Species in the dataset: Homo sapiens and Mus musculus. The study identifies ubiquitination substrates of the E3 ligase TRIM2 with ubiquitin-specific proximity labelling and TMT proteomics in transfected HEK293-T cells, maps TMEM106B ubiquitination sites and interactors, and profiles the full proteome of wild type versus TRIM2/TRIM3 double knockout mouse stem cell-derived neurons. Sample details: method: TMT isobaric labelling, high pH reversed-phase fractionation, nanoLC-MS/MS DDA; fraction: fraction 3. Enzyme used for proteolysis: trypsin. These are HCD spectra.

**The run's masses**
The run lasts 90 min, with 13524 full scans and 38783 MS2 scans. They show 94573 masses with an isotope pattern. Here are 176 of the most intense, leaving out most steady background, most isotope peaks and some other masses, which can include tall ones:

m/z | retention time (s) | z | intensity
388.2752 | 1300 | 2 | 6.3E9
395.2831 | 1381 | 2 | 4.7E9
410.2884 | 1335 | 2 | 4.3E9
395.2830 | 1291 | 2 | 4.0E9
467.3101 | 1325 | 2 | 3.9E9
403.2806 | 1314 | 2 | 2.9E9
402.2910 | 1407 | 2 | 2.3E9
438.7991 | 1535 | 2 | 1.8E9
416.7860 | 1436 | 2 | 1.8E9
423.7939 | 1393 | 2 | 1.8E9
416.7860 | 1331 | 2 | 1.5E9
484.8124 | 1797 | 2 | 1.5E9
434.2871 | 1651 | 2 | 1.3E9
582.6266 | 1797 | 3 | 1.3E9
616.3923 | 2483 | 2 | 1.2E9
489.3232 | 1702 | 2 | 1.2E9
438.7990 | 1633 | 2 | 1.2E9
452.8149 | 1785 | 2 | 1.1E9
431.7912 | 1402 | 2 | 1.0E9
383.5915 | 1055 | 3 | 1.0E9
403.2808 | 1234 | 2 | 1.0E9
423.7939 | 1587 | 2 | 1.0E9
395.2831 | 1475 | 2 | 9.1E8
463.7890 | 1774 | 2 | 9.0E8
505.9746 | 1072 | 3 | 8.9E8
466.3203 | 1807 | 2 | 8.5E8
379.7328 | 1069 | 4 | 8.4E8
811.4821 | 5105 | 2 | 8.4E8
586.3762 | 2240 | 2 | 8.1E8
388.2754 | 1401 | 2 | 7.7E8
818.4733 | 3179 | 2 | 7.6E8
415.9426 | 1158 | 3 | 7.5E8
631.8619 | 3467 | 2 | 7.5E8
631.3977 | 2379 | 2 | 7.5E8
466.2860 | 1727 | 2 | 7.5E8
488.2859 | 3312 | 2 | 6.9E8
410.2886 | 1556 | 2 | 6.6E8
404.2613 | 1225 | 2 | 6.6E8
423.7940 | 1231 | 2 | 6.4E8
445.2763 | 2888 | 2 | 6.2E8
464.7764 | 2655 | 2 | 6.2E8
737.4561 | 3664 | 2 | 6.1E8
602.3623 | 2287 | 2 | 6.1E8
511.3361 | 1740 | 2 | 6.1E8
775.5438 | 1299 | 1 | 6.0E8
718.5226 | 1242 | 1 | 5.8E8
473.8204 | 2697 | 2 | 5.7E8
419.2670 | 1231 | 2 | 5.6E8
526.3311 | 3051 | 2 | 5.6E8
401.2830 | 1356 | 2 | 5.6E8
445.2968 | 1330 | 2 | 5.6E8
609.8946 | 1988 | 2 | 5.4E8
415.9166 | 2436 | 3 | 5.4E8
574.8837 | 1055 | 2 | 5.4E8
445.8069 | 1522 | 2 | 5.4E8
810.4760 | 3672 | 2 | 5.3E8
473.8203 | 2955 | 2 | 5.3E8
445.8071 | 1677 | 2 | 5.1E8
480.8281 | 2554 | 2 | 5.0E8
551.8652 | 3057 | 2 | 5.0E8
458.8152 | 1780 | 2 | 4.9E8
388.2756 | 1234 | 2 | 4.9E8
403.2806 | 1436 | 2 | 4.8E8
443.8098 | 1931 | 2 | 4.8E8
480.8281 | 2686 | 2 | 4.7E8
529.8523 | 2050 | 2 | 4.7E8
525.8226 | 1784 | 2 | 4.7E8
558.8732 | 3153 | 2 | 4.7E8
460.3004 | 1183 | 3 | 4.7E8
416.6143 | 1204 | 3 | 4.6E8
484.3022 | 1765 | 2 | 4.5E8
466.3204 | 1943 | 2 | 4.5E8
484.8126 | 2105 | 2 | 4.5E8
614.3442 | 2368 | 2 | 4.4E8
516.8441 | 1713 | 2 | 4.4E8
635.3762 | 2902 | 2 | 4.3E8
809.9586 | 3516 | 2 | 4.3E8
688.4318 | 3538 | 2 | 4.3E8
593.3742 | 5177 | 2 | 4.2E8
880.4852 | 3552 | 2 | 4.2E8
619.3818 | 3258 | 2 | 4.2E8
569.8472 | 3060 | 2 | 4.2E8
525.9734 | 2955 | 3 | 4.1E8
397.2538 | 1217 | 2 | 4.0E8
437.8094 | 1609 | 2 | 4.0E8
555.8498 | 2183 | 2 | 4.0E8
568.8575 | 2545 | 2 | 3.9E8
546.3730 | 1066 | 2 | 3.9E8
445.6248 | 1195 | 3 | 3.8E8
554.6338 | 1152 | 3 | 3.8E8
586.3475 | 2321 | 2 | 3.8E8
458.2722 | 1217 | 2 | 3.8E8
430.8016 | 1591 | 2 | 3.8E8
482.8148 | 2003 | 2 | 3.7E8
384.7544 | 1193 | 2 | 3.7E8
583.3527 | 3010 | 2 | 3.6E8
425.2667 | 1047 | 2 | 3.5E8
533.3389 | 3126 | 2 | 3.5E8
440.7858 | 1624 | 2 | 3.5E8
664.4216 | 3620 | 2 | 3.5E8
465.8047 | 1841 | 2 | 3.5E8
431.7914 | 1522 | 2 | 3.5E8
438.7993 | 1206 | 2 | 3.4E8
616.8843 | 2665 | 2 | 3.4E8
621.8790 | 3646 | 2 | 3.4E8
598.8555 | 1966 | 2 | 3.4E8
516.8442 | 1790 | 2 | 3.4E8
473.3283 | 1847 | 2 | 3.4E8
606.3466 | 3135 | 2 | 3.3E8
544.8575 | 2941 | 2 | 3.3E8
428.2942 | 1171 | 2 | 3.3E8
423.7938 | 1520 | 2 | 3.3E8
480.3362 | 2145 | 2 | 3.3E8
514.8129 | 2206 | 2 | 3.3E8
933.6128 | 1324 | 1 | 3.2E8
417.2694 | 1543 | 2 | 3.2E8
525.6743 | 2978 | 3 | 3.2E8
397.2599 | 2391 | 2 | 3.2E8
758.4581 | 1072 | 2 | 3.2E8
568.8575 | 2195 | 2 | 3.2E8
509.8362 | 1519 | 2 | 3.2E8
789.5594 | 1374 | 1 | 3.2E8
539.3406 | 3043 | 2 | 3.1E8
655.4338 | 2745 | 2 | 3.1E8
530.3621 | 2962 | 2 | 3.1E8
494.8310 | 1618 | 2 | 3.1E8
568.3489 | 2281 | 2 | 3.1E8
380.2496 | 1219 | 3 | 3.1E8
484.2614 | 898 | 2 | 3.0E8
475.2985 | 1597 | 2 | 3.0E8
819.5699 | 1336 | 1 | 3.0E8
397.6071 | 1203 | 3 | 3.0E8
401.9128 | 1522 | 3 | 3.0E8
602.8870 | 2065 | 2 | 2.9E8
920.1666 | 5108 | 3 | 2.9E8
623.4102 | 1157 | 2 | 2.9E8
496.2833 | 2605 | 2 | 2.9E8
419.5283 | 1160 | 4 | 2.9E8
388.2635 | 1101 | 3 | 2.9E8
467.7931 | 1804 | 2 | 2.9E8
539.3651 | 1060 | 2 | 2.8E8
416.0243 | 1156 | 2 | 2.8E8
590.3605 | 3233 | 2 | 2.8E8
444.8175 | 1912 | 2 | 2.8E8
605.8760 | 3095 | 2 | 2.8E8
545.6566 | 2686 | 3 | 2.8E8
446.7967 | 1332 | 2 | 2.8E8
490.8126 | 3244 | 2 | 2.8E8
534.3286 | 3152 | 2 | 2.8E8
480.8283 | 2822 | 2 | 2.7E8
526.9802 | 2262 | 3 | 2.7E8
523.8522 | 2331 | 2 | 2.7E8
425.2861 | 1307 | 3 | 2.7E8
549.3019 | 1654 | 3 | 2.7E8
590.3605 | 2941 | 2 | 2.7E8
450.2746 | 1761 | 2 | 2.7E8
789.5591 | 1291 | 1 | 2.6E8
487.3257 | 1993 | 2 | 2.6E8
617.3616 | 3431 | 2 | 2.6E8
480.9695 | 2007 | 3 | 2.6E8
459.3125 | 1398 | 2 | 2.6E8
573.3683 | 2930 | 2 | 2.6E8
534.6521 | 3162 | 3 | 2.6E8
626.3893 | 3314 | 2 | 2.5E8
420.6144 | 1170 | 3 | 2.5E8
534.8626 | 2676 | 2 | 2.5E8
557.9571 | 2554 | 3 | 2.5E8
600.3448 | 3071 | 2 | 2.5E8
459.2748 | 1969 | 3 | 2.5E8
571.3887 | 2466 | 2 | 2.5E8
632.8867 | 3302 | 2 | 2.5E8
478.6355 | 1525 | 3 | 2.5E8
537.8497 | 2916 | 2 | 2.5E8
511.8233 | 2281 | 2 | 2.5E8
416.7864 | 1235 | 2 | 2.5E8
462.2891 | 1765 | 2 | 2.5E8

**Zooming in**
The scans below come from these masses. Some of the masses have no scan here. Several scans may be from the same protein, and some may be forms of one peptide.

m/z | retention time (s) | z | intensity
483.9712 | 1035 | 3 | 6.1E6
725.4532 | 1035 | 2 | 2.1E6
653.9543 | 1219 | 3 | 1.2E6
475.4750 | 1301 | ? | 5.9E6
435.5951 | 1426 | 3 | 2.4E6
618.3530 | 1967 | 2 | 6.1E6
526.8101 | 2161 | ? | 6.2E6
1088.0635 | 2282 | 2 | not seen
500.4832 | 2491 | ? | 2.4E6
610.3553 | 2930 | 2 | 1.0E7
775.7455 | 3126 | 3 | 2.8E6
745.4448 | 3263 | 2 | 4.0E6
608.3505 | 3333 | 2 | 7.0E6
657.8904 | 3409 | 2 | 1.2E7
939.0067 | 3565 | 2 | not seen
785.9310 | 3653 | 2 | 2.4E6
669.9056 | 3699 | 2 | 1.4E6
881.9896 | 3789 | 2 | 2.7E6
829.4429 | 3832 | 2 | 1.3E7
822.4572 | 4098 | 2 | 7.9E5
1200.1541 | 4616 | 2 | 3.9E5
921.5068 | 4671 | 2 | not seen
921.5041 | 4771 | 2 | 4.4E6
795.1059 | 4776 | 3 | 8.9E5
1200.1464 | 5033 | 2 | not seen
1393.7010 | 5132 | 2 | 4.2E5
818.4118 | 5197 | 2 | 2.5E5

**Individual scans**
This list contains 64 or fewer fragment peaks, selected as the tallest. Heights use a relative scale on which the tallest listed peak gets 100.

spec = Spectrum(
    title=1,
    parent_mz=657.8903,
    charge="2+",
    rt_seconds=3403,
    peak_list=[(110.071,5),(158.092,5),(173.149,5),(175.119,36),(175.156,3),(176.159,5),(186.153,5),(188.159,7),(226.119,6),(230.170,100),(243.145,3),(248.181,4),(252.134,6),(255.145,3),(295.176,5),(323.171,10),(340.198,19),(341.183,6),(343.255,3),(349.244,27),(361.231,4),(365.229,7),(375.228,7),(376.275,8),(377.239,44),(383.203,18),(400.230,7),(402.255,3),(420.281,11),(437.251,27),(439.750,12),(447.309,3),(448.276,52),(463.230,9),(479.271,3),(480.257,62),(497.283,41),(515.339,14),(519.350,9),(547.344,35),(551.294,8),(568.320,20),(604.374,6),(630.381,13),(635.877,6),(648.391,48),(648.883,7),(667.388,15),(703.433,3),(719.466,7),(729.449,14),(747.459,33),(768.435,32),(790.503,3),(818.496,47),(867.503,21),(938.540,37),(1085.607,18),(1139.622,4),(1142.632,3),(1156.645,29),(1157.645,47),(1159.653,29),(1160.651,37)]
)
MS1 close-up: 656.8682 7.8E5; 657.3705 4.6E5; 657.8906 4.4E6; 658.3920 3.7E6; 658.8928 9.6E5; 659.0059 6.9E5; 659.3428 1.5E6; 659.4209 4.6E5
Identified fragments: {"175.119": "y1+", "400.230": "y4+", "497.283": "y5+", "568.320": "y6+", "667.388": "y7+", "768.435": "y8+", "867.503": "y9+", "938.540": "y10+", "377.239": "b1+", "448.276": "b2+", "547.344": "b3+", "648.391": "b4+", "747.459": "b5+", "818.496": "b6+", "158.092": "y1-NH3+", "383.203": "y4-NH3+", "480.257": "y5-NH3+", "551.294": "y6-NH3+", "630.381": "b4-H2O+", "729.449": "b5-H2O+", "349.244": "a1+", "420.281": "a2+", "519.350": "a3+", "719.466": "a5+", "790.503": "a6+", "648.883": "precursor-H2O++", "226.119": "int PGA", "252.134": "int PPG", "323.171": "int APPG", "230.170": "tag ion"}
Peptide: (+229.16)-FAVTVAPPGAR
Conf.: almost certain, 99%
Lower-ranked matches: n/a
From: Heterogeneous nuclear ribonucleoprotein U (Hnrnpu, Q8VEK3)

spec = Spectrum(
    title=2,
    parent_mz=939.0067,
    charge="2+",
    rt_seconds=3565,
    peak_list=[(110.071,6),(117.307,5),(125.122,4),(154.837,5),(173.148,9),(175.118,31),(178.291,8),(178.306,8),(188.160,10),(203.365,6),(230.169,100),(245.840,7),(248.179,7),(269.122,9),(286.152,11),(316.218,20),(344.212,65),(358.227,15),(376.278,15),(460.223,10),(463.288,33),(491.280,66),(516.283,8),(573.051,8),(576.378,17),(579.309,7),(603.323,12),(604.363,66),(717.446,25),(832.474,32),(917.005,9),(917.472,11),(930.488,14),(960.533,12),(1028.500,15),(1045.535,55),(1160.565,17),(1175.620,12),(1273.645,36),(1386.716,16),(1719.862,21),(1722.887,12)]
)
Identified fragments: {"175.118": "y1+", "516.283": "y5+", "603.323": "y6+", "917.472": "y9+", "1045.535": "y10+", "1160.565": "y11+", "1273.645": "y12+", "1386.716": "y13+", "344.212": "b1+", "491.280": "b2+", "604.363": "b3+", "717.446": "b4+", "832.474": "b5+", "960.533": "b6+", "1175.620": "b8+", "286.152": "y2-NH3+", "1028.500": "y10-NH3+", "316.218": "a1+", "463.288": "a2+", "930.488": "precursor-NH3++", "230.169": "tag ion"}
Peptide: (+229.16)-NFILDQTNVSAAAQR
Conf.: almost certain, 99%
Lower-ranked matches: n/a
From: Heterogeneous nuclear ribonucleoprotein U (Hnrnpu, Q8VEK3)

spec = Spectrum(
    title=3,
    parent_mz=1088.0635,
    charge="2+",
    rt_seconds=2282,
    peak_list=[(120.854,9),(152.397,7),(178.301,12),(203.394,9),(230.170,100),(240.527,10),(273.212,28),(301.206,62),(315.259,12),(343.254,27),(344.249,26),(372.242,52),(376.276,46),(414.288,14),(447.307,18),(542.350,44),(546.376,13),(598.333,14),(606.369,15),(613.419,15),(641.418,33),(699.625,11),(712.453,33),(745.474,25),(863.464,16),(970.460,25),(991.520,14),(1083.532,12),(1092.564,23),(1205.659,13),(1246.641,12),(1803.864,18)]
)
Identified fragments: {"376.276": "y1+", "606.369": "y3+", "863.464": "y5+", "991.520": "y6+", "1092.564": "y7+", "1205.659": "y8+", "1803.864": "y13+", "301.206": "b1+", "372.242": "b2+", "598.333": "b4+", "970.460": "b7+", "1083.532": "b8+", "273.212": "a1+", "344.249": "a2+", "230.170": "tag ion"}
Peptide: (+229.16)-AAPEEQDLTQEQTEK(+229.16)
Conf.: almost certain, 99%
Lower-ranked matches: n/a
From: FAS-associated factor 2 (Faf2, Q3TDN2)

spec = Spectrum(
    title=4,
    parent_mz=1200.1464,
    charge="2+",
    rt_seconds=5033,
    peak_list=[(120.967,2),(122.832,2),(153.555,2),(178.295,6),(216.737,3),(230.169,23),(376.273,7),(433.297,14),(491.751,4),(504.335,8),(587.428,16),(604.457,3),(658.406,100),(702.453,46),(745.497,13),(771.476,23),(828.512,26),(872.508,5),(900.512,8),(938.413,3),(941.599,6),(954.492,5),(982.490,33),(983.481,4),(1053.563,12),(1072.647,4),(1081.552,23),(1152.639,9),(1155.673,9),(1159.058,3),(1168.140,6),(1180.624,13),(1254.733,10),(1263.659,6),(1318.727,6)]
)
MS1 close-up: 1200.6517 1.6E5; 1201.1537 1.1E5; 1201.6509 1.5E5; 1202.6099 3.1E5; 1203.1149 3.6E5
Identified fragments: {"376.273": "y1+", "433.297": "y2+", "504.335": "y3+", "658.406": "y5+", "828.512": "y7+", "941.599": "y8+", "1072.647": "y9+", "1318.727": "y11+", "587.428": "b1+", "702.453": "b2+", "982.490": "b4+", "1081.552": "b5+", "1180.624": "b6+", "1155.673": "y10-CH4SO+", "1263.659": "b7-CH4SO+", "954.492": "a4+", "1053.563": "a5+", "1152.639": "a6+", "230.169": "tag ion"}
Peptide: (+229.16)-K(+229.16)DC(+47.98)EVVM(+15.99)MIGLPGAGK(+229.16)
Conf.: more likely than not, 75%
Lower-ranked matches: (+229.16)-K(+229.16)DC(+47.98)EVVMM(+15.99)IGLPGAGK(+229.16), less likely, 10%
The doubt is over which residue is modified.
From: Heterogeneous nuclear ribonucleoprotein U (Hnrnpu, Q8VEK3)

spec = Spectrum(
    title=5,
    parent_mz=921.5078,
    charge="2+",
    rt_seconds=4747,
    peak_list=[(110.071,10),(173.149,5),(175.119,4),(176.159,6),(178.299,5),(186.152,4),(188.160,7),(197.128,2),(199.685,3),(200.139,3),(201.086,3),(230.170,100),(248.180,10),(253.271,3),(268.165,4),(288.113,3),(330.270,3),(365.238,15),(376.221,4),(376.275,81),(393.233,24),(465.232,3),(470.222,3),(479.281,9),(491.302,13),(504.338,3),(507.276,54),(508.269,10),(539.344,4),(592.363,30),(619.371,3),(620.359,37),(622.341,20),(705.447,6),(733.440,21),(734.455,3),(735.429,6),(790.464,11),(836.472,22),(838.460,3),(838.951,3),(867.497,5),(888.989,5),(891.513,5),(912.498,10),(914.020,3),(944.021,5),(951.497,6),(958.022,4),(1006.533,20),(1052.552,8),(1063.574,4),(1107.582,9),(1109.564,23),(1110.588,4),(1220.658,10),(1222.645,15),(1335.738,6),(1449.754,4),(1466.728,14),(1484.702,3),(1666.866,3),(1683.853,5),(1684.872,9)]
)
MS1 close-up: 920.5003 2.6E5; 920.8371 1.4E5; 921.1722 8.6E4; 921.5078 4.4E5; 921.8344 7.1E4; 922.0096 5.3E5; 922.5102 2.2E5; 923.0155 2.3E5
Identified fragments: {"376.275": "y1+", "491.302": "y2+", "622.341": "y3+", "735.429": "y4+", "836.472": "y5+", "951.497": "y6+", "1052.552": "y7+", "1109.564": "y8+", "1222.645": "y9+", "1335.738": "y10+", "393.233": "b1+", "507.276": "b2+", "620.359": "b3+", "733.440": "b4+", "790.464": "b5+", "891.513": "b6+", "1006.533": "b7+", "1107.582": "b8+", "1220.658": "b9+", "1466.728": "b11+", "365.238": "a1+", "479.281": "a2+", "592.363": "a3+", "705.447": "a4+", "912.498": "precursor-H2O++", "230.170": "tag ion"}
Peptide: (+229.16)-YNILGTN(+0.98)TIMDK(+229.16)
Conf.: almost certain, 99%
Lower-ranked matches: n/a
From: Heterogeneous nuclear ribonucleoprotein U (Hnrnpu, Q8VEK3)

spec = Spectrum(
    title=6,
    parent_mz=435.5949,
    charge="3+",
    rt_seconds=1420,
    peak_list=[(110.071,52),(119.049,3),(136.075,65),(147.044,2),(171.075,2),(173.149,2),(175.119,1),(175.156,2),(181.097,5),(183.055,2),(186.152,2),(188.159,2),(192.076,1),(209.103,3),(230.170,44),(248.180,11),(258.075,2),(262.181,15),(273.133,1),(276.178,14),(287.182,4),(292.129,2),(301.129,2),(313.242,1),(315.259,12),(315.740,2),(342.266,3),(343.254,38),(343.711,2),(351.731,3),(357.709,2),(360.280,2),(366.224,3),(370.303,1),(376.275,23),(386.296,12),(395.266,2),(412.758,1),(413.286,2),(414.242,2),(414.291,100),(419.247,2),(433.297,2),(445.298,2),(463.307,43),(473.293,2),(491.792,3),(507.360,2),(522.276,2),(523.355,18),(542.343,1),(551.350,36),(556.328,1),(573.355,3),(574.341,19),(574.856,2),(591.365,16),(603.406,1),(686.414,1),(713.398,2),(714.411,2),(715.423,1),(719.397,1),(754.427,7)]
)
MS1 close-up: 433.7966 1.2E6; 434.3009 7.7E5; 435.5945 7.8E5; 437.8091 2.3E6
Identified fragments: {"376.275": "y1+", "463.307": "y2+", "591.365": "y3+", "754.427": "y4+", "343.254": "b1+", "414.291": "b2+", "551.350": "b3+", "276.178": "b3++", "714.411": "b4+", "357.709": "b4++", "445.298": "y2-H2O+", "573.355": "y3-H2O+", "574.341": "y3-NH3+", "287.182": "y3-H2O++", "315.259": "a1+", "386.296": "a2+", "523.355": "a3+", "686.414": "a4+", "209.103": "int AH", "273.133": "int HY-CO", "292.129": "int YQ", "301.129": "int HY", "110.071": "H immonium", "136.075": "Y immonium", "230.170": "tag ion"}
Peptide: (+229.16)-LAHYQSK(+229.16)
Conf.: almost certain, 99%
Lower-ranked matches: n/a
From: Zinc finger protein 346 (Znf346, Q9R0B7)

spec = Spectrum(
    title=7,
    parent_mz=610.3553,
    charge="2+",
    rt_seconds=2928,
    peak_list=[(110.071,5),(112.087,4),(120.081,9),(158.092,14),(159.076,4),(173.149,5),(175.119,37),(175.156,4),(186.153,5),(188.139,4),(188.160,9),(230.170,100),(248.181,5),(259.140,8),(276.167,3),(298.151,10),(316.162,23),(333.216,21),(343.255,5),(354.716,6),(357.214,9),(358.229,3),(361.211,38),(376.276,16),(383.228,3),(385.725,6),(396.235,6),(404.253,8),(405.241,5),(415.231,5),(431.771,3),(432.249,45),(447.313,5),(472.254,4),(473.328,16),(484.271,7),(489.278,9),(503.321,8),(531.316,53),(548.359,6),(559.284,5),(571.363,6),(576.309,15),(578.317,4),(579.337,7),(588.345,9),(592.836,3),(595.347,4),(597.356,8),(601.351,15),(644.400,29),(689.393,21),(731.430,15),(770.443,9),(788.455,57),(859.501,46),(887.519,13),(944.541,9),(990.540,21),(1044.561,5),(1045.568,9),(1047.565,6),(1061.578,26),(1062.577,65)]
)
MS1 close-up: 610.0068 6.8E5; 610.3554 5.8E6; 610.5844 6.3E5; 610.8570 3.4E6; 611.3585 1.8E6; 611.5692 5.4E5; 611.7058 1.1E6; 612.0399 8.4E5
Identified fragments: {"175.119": "y1+", "276.167": "y2+", "489.278": "y5+", "576.309": "y6+", "689.393": "y7+", "859.501": "y9+", "361.211": "b1+", "432.249": "b2+", "531.316": "b3+", "644.400": "b4+", "731.430": "b5+", "788.455": "b6+", "887.519": "b7+", "944.541": "b8+", "158.092": "y1-NH3+", "259.140": "y2-NH3+", "316.162": "y3-NH3+", "415.231": "y4-NH3+", "472.254": "y5-NH3+", "559.284": "y6-NH3+", "385.725": "y8-H2O++", "770.443": "b6-H2O+", "333.216": "a1+", "404.253": "a2+", "503.321": "a3+", "601.351": "precursor-H2O++", "159.076": "int GT", "357.214": "int VISG", "112.087": "R-NH3 immonium", "230.170": "tag ion"}
Peptide: (+229.16)-MAVISGVGTR
Conf.: almost certain, 99%
Lower-ranked matches: n/a
From: Elongator complex protein 3 (Elp3, Q9CZX0)

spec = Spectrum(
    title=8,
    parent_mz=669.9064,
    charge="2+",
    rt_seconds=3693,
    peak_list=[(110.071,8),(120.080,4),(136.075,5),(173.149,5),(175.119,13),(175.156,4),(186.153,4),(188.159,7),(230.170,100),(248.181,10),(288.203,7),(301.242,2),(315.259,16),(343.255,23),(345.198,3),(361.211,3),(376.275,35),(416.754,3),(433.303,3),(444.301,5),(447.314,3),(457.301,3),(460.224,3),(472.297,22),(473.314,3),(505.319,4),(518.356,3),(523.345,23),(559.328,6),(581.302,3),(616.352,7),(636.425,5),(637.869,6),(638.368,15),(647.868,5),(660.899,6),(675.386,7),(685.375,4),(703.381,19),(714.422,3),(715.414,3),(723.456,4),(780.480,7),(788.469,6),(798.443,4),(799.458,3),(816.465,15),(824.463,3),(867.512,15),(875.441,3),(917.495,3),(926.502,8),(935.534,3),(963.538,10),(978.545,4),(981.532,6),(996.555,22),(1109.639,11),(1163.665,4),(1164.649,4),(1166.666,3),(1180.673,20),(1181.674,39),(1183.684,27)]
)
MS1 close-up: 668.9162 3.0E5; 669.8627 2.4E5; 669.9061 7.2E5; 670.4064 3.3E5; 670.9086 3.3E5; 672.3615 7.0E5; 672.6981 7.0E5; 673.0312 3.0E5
Identified fragments: {"376.275": "y1+", "523.345": "y2+", "636.425": "y3+", "723.456": "y4+", "780.480": "y5+", "867.512": "y6+", "996.555": "y7+", "343.255": "b1+", "472.297": "b2+", "559.328": "b3+", "616.352": "b4+", "703.381": "b5+", "816.465": "b6+", "963.538": "b7+", "978.545": "y7-H2O+", "685.375": "b5-H2O+", "315.259": "a1+", "444.301": "a2+", "675.386": "a5+", "788.469": "a6+", "935.534": "a7+", "660.899": "precursor-H2O++", "120.080": "F immonium", "230.170": "tag ion"}
Peptide: (+229.16)-LESGSIFK(+229.16)
Conf.: almost certain, 99%
Lower-ranked matches: n/a
From: Eukaryotic peptide chain release factor GTP-binding subunit ERF3B (Gspt2, Q149F3)

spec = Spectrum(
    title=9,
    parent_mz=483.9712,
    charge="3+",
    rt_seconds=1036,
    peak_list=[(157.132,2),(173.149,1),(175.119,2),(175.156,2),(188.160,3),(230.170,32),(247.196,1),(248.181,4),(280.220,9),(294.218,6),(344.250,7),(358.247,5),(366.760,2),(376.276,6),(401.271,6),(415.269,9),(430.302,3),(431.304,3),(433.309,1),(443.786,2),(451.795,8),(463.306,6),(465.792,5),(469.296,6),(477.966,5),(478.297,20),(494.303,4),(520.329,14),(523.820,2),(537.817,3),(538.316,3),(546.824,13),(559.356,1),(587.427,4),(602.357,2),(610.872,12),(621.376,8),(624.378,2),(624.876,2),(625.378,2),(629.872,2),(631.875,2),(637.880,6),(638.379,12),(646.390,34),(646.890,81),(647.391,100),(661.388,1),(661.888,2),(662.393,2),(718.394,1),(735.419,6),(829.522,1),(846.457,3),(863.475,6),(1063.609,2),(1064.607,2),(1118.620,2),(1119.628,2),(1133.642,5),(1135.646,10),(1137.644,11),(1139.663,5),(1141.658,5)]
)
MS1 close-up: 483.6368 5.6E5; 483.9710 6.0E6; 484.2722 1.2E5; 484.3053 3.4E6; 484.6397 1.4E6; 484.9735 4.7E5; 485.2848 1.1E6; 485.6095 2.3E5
Identified fragments: {"376.276": "y1+", "463.306": "y2+", "520.329": "y3+", "621.376": "y4+", "735.419": "y5+", "863.475": "y6+", "587.427": "b1+", "294.218": "b1++", "358.247": "b2++", "829.522": "b3+", "415.269": "b3++", "465.792": "b4++", "494.303": "b5++", "537.817": "b6++", "718.394": "y5-NH3+", "846.457": "y6-NH3+", "477.966": "precursor-H2O+++", "478.297": "precursor-NH3+++", "230.170": "tag ion", "538.316": "b6++ M+1"}
Peptide: (+229.16)-K(+229.16)QNTGSK(+229.16)
Conf.: almost certain, 99%
Lower-ranked matches: n/a
From: Heterogeneous nuclear ribonucleoprotein U (Hnrnpu, Q8VEK3)

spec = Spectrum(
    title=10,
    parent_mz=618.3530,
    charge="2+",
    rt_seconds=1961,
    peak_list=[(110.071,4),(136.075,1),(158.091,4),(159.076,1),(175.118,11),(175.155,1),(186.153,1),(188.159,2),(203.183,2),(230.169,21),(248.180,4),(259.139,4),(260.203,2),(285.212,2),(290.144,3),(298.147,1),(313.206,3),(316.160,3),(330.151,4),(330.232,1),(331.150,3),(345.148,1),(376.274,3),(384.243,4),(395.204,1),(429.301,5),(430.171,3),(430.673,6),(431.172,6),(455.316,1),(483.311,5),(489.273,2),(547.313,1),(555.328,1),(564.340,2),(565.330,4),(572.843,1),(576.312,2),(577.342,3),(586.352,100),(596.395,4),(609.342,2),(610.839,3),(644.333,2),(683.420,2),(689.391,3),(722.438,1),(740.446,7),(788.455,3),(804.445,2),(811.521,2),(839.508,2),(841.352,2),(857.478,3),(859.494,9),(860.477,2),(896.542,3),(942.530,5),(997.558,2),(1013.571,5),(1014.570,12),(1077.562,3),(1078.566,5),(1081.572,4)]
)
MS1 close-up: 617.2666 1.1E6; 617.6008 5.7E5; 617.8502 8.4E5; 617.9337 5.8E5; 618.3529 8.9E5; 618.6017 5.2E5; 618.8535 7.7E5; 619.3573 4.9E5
Against scan 7, this peptide measures about 16.00 Da heavier. Shared peaks include scan 7's y1+, y5+, y6+, y7+ and y9+. Shifted by that mass: that scan's b3+ to 547.313, b6+ to 804.445.
Identified fragments: {"175.118": "y1+", "489.273": "y5+", "576.312": "y6+", "689.391": "y7+", "788.455": "y8+", "859.494": "y9+", "547.313": "b3+", "804.445": "b6+", "158.091": "y1-NH3+", "259.139": "y2-NH3+", "316.160": "y3-NH3+", "384.243": "b2-CH4SO+", "483.311": "b3-CH4SO+", "596.395": "b4-CH4SO+", "740.446": "b6-CH4SO+", "896.542": "b8-CH4SO+", "942.530": "b8-H2O+", "586.352": "precursor-CH4SO++", "609.342": "precursor-H2O++", "230.169": "tag ion"}
Peptide: (+229.16)-M(+15.99)AVISGVGTR
Conf.: almost certain, 99%
Lower-ranked matches: n/a
From: Elongator complex protein 3 (Elp3, Q9CZX0)

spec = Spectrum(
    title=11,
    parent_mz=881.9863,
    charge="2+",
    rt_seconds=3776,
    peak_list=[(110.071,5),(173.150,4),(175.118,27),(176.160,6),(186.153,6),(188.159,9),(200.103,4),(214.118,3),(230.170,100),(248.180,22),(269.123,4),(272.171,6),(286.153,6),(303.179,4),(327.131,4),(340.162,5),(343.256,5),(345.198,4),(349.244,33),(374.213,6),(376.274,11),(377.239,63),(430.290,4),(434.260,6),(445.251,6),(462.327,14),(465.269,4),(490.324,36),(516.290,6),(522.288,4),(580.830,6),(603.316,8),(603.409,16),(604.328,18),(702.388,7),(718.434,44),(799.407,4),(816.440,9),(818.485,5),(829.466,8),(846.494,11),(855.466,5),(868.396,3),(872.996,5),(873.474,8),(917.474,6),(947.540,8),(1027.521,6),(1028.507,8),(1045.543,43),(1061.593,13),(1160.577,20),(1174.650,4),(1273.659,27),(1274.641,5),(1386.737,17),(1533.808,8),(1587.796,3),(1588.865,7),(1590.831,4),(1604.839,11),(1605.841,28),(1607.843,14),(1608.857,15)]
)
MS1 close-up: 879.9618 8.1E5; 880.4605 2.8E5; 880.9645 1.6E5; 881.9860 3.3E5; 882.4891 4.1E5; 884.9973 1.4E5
Relative to scan 2, the neutral mass is about 114.04 Da lighter. The peaks in common include scan 2's y1+, y5+, y6+, y9+, y10+, y11+, y12+ and y13+. Moved by the same mass: that scan's b2+ to 377.239 (b1+ here), b3+ to 490.324 (b2+ here), b4+ to 603.409 (b3+ here), b5+ to 718.434 (b4+ here), b6+ to 846.494 (b5+ here).
Identified fragments: {"175.118": "y1+", "303.179": "y2+", "374.213": "y3+", "445.251": "y4+", "516.290": "y5+", "603.316": "y6+", "702.388": "y7+", "816.440": "y8+", "917.474": "y9+", "1045.543": "y10+", "1160.577": "y11+", "1273.659": "y12+", "1386.737": "y13+", "377.239": "b1+", "490.324": "b2+", "603.409": "b3+", "718.434": "b4+", "846.494": "b5+", "947.540": "b6+", "1061.593": "b7+", "1588.865": "b13+", "286.153": "y2-NH3+", "799.407": "y8-NH3+", "1027.521": "y10-H2O+", "1028.507": "y10-NH3+", "829.466": "b5-NH3+", "349.244": "a1+", "462.327": "a2+", "872.996": "precursor-H2O++", "873.474": "precursor-NH3++", "200.103": "int AQ", "214.118": "int NV", "230.170": "tag ion"}
Peptide: (+229.16)-FILDQTNVSAAAQR
Conf.: almost certain, 99%
Lower-ranked matches: n/a
From: Heterogeneous nuclear ribonucleoprotein U (Hnrnpu, Q8VEK3)

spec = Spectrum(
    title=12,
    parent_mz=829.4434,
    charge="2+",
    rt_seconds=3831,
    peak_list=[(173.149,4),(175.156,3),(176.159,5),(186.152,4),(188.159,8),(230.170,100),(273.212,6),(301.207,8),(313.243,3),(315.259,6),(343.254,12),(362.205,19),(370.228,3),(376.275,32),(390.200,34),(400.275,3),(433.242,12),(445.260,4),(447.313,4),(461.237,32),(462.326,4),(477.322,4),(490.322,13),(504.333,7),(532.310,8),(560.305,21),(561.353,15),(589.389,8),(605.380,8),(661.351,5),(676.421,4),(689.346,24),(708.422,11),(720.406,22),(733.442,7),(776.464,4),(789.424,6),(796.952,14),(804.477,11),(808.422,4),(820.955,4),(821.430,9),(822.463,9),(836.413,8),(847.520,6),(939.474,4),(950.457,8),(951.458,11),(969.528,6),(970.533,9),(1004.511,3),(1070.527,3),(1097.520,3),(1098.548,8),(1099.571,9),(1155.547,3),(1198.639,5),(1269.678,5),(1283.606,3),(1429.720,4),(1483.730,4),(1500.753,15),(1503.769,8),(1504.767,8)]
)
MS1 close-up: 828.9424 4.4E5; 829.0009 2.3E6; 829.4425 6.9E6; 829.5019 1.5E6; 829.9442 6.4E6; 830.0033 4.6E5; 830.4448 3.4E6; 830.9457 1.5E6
Identified fragments: {"376.275": "y1+", "504.333": "y2+", "561.353": "y3+", "708.422": "y4+", "822.463": "y5+", "969.528": "y6+", "390.200": "b1+", "461.237": "b2+", "560.305": "b3+", "689.346": "b4+", "836.413": "b5+", "950.457": "b6+", "1097.520": "b7+", "362.205": "a1+", "433.242": "a2+", "532.310": "a3+", "661.351": "a4+", "808.422": "a5+", "230.170": "tag ion"}
Peptide: (+229.16)-C(+57.02)AVEFNFGQK(+229.16)
Conf.: almost certain, 99%
Lower-ranked matches: n/a
From: Heterogeneous nuclear ribonucleoprotein U (Hnrnpu, Q8VEK3)

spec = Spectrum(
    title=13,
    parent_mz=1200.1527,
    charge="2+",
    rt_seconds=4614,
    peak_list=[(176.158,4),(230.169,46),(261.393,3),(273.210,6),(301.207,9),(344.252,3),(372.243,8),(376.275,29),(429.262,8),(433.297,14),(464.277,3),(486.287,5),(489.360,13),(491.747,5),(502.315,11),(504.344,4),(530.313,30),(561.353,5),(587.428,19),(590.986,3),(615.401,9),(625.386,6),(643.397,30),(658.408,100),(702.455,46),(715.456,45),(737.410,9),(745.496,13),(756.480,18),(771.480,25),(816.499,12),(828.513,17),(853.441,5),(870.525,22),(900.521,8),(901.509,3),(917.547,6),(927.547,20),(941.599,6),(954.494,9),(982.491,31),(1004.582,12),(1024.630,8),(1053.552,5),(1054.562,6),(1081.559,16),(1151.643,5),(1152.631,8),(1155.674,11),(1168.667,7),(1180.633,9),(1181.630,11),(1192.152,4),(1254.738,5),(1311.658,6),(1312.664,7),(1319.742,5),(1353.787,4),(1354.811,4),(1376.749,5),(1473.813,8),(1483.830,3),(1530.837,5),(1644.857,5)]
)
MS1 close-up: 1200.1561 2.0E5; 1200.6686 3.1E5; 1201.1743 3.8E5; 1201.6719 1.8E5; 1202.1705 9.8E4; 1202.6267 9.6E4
Identified fragments: {"376.275": "y1+", "433.297": "y2+", "561.353": "y4+", "658.408": "y5+", "828.513": "y7+", "941.599": "y8+", "587.428": "b1+", "702.455": "b2+", "853.441": "b3+", "982.491": "b4+", "1081.559": "b5+", "1180.633": "b6+", "1311.658": "b7+", "1024.630": "y9-CH4SO+", "1155.674": "y10-CH4SO+", "1254.738": "y11-CH4SO+", "954.494": "a4+", "1152.631": "a6+", "230.169": "tag ion", "1181.630": "b6+ M+1", "1312.664": "b7+ M+1"}
Peptide: (+229.16)-K(+229.16)DC(+47.98)EVVMM(+15.99)IGLPGAGK(+229.16)
Conf.: more likely than not, 80%
Lower-ranked matches: (+229.16)-K(+229.16)DC(+47.98)EVVM(+15.99)MIGLPGAGK(+229.16), less likely, 10%
The doubt is over which residue is modified.
From: Heterogeneous nuclear ribonucleoprotein U (Hnrnpu, Q8VEK3)

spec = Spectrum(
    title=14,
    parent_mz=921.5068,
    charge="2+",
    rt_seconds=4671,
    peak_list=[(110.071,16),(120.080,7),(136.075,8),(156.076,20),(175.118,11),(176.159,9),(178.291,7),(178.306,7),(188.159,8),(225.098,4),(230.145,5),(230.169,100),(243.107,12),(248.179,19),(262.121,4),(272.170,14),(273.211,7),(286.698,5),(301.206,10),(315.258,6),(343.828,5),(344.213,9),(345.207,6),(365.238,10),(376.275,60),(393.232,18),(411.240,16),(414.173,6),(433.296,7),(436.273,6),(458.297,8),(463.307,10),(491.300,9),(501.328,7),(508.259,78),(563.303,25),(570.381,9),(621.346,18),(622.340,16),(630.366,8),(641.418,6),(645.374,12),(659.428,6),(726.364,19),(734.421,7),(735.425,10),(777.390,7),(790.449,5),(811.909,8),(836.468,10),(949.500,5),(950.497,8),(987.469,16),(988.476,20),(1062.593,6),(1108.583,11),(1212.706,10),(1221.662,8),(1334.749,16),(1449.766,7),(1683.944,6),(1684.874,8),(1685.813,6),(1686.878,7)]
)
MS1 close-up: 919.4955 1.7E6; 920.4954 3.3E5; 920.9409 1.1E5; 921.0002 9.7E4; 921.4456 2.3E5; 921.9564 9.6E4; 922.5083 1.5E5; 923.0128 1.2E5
The same precursor as scan 5. A modification may sit on another residue here, which would move the fragments between the two sites. Shared peaks include scan 5's b1+, y1+, y2+, y3+, y4+ and y5+.
Identified fragments: {"376.275": "y1+", "491.300": "y2+", "622.340": "y3+", "735.425": "y4+", "836.468": "y5+", "1108.583": "y8+", "1221.662": "y9+", "1334.749": "y10+", "1449.766": "y11+", "393.232": "b1+", "508.259": "b2+", "621.346": "b3+", "734.421": "b4+", "365.238": "a1+", "136.075": "Y immonium", "230.169": "tag ion"}
Peptide: (+229.16)-YN(+0.98)ILGTNTIMDK(+229.16)
Conf.: almost certain, 99%
Lower-ranked matches: n/a
From: Heterogeneous nuclear ribonucleoprotein U (Hnrnpu, Q8VEK3)

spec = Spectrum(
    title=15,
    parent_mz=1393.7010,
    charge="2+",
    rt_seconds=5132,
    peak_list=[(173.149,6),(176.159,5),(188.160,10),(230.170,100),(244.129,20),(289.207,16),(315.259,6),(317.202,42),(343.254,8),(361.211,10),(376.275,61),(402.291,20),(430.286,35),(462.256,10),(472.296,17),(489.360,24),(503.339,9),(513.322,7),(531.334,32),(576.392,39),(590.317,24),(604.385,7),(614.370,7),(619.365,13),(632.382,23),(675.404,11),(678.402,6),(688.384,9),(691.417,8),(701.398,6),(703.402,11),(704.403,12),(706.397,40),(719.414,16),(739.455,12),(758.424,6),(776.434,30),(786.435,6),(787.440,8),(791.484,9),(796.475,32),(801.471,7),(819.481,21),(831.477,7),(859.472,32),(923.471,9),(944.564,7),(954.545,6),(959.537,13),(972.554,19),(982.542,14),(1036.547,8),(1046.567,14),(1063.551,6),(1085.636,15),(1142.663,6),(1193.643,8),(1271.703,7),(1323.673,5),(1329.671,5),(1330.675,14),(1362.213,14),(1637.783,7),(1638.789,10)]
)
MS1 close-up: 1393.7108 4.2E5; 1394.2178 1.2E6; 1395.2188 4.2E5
Identified fragments: {"376.275": "y1+", "489.360": "y2+", "576.392": "y3+", "739.455": "y4+", "796.475": "y5+", "959.537": "y6+", "1046.567": "y7+", "1193.643": "y8+", "1637.783": "y12+", "317.202": "b1+", "430.286": "b2+", "531.334": "b3+", "632.382": "b4+", "719.414": "b5+", "776.434": "b6+", "923.471": "b7+", "1036.547": "b8+", "513.322": "b3-H2O+", "614.370": "b4-H2O+", "701.398": "b5-H2O+", "758.424": "b6-H2O+", "859.472": "b7-CH4SO+", "972.554": "b8-CH4SO+", "1085.636": "b9-CH4SO+", "1142.663": "b10-CH4SO+", "1271.703": "b11-CH4SO+", "289.207": "a1+", "402.291": "a2+", "503.339": "a3+", "604.385": "a4+", "691.417": "a5+", "230.170": "tag ion", "1638.789": "y12+ M+1"}
Peptide: (+229.16)-SLTTSGM(+15.99)LLGEEEFSYGYSLK(+229.16)
Conf.: highly likely, 90%
Lower-ranked matches: n/a
From: Heterogeneous nuclear ribonucleoprotein U (Hnrnpu, Q8VEK3)

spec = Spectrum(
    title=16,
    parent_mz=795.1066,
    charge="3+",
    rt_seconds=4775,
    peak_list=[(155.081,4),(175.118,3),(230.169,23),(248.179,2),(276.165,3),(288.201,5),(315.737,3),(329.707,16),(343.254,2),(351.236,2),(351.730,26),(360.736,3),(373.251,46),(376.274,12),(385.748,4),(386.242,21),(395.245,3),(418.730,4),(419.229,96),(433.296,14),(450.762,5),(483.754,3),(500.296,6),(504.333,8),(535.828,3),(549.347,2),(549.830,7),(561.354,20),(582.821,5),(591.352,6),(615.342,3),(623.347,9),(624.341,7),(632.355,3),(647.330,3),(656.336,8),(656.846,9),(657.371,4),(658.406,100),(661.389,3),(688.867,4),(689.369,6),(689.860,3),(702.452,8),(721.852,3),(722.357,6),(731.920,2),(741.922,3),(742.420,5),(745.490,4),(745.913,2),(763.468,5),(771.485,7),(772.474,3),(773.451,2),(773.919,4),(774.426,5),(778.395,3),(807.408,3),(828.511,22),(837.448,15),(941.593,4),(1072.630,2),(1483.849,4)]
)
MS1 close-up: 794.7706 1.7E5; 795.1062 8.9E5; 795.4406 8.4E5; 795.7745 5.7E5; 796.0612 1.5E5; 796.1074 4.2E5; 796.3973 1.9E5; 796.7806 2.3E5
Identified fragments: {"376.274": "y1+", "433.296": "y2+", "504.333": "y3+", "561.354": "y4+", "658.406": "y5+", "329.707": "y5++", "771.485": "y6+", "828.511": "y7+", "941.593": "y8+", "1072.630": "y9+", "702.452": "b2+", "351.730": "b2++", "656.336": "b7++", "721.852": "b8++", "778.395": "b9++", "647.330": "b7-H2O++", "155.081": "int PG", "230.169": "tag ion"}
Peptide: (+229.16)-K(+229.16)DC(+47.98)EVVMMIGLPGAGK(+229.16)
Conf.: more likely than not, 75%
Lower-ranked matches: n/a
From: Heterogeneous nuclear ribonucleoprotein U (Hnrnpu, Q8VEK3), if the peptide is right

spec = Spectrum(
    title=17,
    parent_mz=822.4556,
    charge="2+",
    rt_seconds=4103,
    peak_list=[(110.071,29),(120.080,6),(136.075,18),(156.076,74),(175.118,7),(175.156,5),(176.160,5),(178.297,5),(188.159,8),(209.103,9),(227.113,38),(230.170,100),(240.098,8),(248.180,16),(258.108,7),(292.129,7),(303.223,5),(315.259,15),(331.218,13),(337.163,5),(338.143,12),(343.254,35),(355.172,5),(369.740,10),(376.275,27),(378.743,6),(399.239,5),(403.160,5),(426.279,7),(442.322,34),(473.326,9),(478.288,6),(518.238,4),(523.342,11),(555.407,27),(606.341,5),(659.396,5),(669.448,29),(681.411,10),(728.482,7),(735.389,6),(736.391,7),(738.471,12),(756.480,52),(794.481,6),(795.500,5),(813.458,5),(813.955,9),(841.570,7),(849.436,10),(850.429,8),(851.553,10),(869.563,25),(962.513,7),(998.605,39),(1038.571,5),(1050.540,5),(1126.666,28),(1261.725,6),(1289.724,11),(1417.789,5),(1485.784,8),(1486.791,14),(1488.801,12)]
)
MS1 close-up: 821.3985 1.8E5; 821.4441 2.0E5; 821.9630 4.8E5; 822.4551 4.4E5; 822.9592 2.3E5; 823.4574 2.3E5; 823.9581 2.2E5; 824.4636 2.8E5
Identified fragments: {"156.076": "y1+", "227.113": "y2+", "355.172": "y3+", "518.238": "y4+", "343.254": "b1+", "442.322": "b2+", "555.407": "b3+", "669.448": "b4+", "756.480": "b5+", "869.563": "b6+", "998.605": "b7+", "1126.666": "b8+", "1289.724": "b9+", "1417.789": "b10+", "209.103": "y2-H2O+", "337.163": "y3-H2O+", "338.143": "y3-NH3+", "738.471": "b5-H2O+", "851.553": "b6-H2O+", "315.259": "a1+", "728.482": "a5+", "841.570": "a6+", "1261.725": "a9+", "240.098": "int EQ-H2O", "258.108": "int EQ", "292.129": "int QY", "110.071": "H immonium", "136.075": "Y immonium", "230.170": "tag ion"}
Peptide: (+229.16)-IVLNSIEQYQAH
Conf.: almost certain, 99%
Lower-ranked matches: n/a
From: Zinc finger protein 346 (Znf346, Q9R0B7)

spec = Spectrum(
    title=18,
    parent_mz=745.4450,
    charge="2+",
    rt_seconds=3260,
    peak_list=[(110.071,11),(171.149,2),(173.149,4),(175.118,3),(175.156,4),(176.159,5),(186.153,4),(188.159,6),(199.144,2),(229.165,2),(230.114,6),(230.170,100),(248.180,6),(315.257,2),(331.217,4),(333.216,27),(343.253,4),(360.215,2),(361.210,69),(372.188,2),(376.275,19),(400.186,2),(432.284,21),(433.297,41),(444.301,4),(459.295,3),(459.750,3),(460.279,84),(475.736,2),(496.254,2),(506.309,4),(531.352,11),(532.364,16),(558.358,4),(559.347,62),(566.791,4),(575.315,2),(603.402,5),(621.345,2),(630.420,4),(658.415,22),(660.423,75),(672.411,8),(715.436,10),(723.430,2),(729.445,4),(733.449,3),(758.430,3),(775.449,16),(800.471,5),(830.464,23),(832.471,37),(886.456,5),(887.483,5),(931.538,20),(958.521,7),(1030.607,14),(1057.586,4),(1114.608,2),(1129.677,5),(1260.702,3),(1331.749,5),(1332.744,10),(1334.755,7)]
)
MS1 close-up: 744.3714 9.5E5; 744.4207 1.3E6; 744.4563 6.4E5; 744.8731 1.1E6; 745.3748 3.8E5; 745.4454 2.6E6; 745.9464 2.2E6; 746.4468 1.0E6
Identified fragments: {"376.275": "y1+", "433.297": "y2+", "1030.607": "y7+", "1129.677": "y8+", "361.210": "b1+", "460.279": "b2+", "1057.586": "b7+", "1114.608": "b8+", "333.216": "a1+", "432.284": "a2+", "230.170": "tag ion"}
Peptide: (+229.16)-MVDQQLLGK(+229.16)
Conf.: highly likely, 95%
Lower-ranked matches: n/a
From: P2X purinoceptor 7 (P2rx7, Q9Z1M0)

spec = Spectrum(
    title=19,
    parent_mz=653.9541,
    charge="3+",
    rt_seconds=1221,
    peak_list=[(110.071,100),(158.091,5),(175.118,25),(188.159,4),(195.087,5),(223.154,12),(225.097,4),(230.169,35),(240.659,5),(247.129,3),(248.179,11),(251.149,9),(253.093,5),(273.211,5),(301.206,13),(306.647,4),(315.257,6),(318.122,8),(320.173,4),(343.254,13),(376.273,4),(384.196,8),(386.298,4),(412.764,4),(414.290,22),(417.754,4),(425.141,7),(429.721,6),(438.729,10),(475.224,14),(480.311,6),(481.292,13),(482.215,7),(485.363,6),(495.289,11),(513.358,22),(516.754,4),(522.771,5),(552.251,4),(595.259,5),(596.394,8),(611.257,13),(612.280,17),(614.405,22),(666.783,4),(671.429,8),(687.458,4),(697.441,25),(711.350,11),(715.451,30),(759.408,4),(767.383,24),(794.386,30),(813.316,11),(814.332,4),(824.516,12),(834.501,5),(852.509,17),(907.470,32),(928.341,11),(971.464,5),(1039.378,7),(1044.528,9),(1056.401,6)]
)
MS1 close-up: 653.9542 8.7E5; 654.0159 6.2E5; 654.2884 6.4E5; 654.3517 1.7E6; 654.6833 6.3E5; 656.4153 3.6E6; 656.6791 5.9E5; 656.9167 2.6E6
Identified fragments: {"175.118": "y1+", "482.215": "y3+", "611.257": "y4+", "813.316": "y6+", "928.341": "y7+", "1056.401": "y8+", "343.254": "b1+", "480.311": "b2+", "240.659": "b2++", "767.383": "b5+", "384.196": "b5++", "516.754": "b7++", "158.091": "y1-NH3+", "318.122": "y2-NH3+", "1039.378": "y8-NH3+", "666.783": "b10-NH3++", "315.257": "a1+", "425.141": "int HGDD", "110.071": "H immonium", "230.169": "tag ion"}
Peptide: (+229.16)-LHGDDHQDSDEFC(+57.02)R
Conf.: almost certain, 99%
Lower-ranked matches: n/a
From: FAS-associated factor 2 (Faf2, Q3TDN2)

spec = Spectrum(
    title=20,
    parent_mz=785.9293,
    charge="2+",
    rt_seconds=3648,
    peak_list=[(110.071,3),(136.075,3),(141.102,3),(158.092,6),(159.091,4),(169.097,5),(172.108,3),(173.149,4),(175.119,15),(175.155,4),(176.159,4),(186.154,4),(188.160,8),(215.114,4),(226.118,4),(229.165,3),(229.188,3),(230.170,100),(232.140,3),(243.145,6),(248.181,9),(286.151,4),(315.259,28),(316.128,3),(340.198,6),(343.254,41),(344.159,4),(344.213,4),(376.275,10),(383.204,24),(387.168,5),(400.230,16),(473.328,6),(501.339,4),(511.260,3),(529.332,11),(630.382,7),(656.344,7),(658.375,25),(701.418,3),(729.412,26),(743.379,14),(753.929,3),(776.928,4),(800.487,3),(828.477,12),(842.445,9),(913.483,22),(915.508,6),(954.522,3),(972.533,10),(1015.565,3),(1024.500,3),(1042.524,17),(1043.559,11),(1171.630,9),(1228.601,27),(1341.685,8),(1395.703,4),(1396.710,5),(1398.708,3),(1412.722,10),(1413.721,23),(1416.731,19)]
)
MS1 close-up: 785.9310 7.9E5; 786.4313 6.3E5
Identified fragments: {"175.119": "y1+", "232.140": "y2+", "400.230": "y4+", "656.344": "y7+", "743.379": "y8+", "842.445": "y9+", "913.483": "y10+", "1042.524": "y11+", "1228.601": "y12+", "343.254": "b1+", "529.332": "b2+", "658.375": "b3+", "729.412": "b4+", "828.477": "b5+", "915.508": "b6+", "972.533": "b7+", "1171.630": "b9+", "158.092": "y1-NH3+", "215.114": "y2-NH3+", "286.151": "y3-NH3+", "383.204": "y4-NH3+", "511.260": "y5-NH3+", "954.522": "b7-H2O+", "315.259": "a1+", "501.339": "a2+", "630.382": "a3+", "701.418": "a4+", "800.487": "a5+", "776.928": "precursor-H2O++", "141.102": "int PA-CO", "169.097": "int PA", "226.118": "int QP", "316.128": "int WE", "387.168": "int WEA", "159.091": "W immonium", "230.170": "tag ion"}
Peptide: (+229.16)-LWEAVSGAQPAGR
Conf.: almost certain, 99%
Lower-ranked matches: n/a
From: Zinc finger protein 346 (Znf346, Q9R0B7)

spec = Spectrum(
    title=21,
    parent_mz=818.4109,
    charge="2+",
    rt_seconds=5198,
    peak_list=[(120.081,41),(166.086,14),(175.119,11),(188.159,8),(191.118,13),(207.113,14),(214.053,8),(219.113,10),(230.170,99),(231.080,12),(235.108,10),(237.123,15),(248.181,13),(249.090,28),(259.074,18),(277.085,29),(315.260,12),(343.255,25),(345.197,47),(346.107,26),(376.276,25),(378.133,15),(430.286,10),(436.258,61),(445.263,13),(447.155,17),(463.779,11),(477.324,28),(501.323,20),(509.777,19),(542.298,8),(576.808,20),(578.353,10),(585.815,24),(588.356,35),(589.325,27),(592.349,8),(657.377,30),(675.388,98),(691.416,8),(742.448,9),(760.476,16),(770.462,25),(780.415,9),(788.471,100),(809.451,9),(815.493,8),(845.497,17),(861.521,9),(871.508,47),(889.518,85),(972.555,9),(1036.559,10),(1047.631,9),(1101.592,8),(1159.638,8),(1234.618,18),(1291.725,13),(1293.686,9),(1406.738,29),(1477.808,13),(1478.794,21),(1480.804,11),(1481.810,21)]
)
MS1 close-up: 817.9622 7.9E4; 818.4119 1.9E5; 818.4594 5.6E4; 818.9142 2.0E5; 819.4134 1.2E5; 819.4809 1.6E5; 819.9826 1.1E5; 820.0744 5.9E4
Identified fragments: {"166.086": "y1+", "237.123": "y2+", "343.255": "b1+", "430.286": "b2+", "501.323": "b3+", "588.356": "b4+", "675.388": "b5+", "788.471": "b6+", "889.518": "b7+", "1036.559": "b8+", "219.113": "y2-H2O+", "657.377": "b5-H2O+", "770.462": "b6-H2O+", "871.508": "b7-H2O+", "972.555": "b8-CH4SO+", "1101.592": "b9-CH4SO+", "1234.618": "b10-H2O+", "1406.738": "b12-CH4SO+", "315.260": "a1+", "760.476": "a6+", "861.521": "a7+", "207.113": "int SF-CO", "231.080": "int TM(+15.99)-H2O", "235.108": "int SF", "249.090": "int TM(+15.99)", "259.074": "int M(+15.99)E-H2O", "277.085": "int M(+15.99)E", "378.133": "int TM(+15.99)E", "120.081": "F immonium", "230.170": "tag ion"}
Peptide: (+229.16)-LSASSLTM(+15.99)ESFAF
Conf.: almost certain, 99%
Lower-ranked matches: n/a
From: Heterogeneous nuclear ribonucleoprotein U (Hnrnpu, Q8VEK3)

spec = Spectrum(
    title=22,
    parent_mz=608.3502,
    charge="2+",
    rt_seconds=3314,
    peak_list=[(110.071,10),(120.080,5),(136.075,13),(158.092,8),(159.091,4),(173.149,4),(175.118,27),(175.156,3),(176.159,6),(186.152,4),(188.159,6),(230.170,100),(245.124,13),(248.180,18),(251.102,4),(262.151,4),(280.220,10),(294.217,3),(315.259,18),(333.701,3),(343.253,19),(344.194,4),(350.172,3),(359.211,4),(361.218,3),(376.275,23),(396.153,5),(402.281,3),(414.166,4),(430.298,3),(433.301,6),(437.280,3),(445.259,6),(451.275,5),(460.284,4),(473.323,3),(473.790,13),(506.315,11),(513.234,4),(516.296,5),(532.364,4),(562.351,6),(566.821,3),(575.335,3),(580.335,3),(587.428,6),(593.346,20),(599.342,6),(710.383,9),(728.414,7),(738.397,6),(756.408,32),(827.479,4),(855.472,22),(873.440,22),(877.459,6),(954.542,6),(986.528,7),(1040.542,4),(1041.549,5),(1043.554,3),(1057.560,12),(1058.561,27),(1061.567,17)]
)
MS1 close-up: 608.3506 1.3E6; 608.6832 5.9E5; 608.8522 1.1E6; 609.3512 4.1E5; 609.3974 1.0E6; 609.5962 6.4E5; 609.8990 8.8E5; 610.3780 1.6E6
Identified fragments: {"175.118": "y1+", "262.151": "y2+", "361.218": "y3+", "460.284": "y4+", "710.383": "y6+", "873.440": "y7+", "343.253": "b1+", "506.315": "b2+", "593.346": "b3+", "756.408": "b4+", "855.472": "b5+", "954.542": "b6+", "158.092": "y1-NH3+", "245.124": "y2-NH3+", "344.194": "y3-NH3+", "575.335": "b3-H2O+", "738.397": "b4-H2O+", "315.259": "a1+", "728.414": "a4+", "827.479": "a5+", "599.342": "precursor-H2O++", "350.172": "int SYV", "396.153": "int YSY-H2O", "414.166": "int YSY", "513.234": "int YSYV", "136.075": "Y immonium", "230.170": "tag ion"}
Peptide: (+229.16)-IYSYVVSR
Conf.: almost certain, 99%
Lower-ranked matches: n/a
From: FAS-associated factor 2 (Faf2, Q3TDN2)

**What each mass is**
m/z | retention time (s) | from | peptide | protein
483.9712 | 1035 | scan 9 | (+229.16)-K(+229.16)QNTGSK(+229.16) | Hnrnpu
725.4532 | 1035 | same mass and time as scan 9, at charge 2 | (+229.16)-K(+229.16)QNTGSK(+229.16) | Hnrnpu
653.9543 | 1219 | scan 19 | (+229.16)-LHGDDHQDSDEFC(+57.02)R | Faf2
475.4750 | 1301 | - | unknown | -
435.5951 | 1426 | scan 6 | (+229.16)-LAHYQSK(+229.16) | Znf346
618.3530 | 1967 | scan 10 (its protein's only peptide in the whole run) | (+229.16)-M(+15.99)AVISGVGTR | Elp3 (rests on one peptide)
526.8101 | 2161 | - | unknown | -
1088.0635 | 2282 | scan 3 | (+229.16)-AAPEEQDLTQEQTEK(+229.16) | Faf2
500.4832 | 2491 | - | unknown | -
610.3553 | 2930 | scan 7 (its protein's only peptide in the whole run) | (+229.16)-MAVISGVGTR | Elp3 (rests on one peptide)
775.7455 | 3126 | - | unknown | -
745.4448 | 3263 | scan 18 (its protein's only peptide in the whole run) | (+229.16)-MVDQQLLGK(+229.16) | P2rx7 (rests on one peptide)
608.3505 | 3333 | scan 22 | (+229.16)-IYSYVVSR | Faf2
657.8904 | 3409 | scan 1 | (+229.16)-FAVTVAPPGAR | Hnrnpu
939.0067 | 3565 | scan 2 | (+229.16)-NFILDQTNVSAAAQR | Hnrnpu
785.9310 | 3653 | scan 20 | (+229.16)-LWEAVSGAQPAGR | Znf346
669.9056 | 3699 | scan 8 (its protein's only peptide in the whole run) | (+229.16)-LESGSIFK(+229.16) | Gspt2 (rests on one peptide)
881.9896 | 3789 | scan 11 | (+229.16)-FILDQTNVSAAAQR | Hnrnpu
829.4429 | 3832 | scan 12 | (+229.16)-C(+57.02)AVEFNFGQK(+229.16) | Hnrnpu
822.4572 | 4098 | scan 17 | (+229.16)-IVLNSIEQYQAH | Znf346
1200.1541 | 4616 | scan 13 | (+229.16)-K(+229.16)DC(+47.98)EVVMM(+15.99)IGLPGAGK(+229.16) (site uncertain) | Hnrnpu
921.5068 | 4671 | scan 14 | (+229.16)-YN(+0.98)ILGTNTIMDK(+229.16) | Hnrnpu
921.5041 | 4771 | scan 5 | (+229.16)-YNILGTN(+0.98)TIMDK(+229.16) | Hnrnpu
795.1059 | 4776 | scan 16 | (+229.16)-K(+229.16)DC(+47.98)EVVMMIGLPGAGK(+229.16) (uncertain) | Hnrnpu, if the peptide is right
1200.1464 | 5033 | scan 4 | (+229.16)-K(+229.16)DC(+47.98)EVVM(+15.99)MIGLPGAGK(+229.16) (site uncertain) | Hnrnpu
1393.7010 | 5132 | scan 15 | (+229.16)-SLTTSGM(+15.99)LLGEEEFSYGYSLK(+229.16) | Hnrnpu
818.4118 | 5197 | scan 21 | (+229.16)-LSASSLTM(+15.99)ESFAF | Hnrnpu

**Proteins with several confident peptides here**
- Scans 1, 2, 4, 5, 9, 11, 12, 13, 14, 15 and 21: 9 peptides of Heterogeneous nuclear ribonucleoprotein U (Hnrnpu, Q8VEK3). These scans cover residues 189-199, 282-294, 340-360, 429-438, 471-486, 501-512, 552-566 and 658-664 of its 800 residues. Scan 16 may belong here too.
- Scans 3, 19 and 22: 3 peptides of FAS-associated factor 2 (Faf2, Q3TDN2). These scans cover residues 2-16, 78-85 and 177-190 of its 445 residues.
- Scans 6, 17 and 20: 3 peptides of Zinc finger protein 346 (Znf346, Q9R0B7). These scans cover residues 44-56, 89-95 and 246-257 of its 294 residues.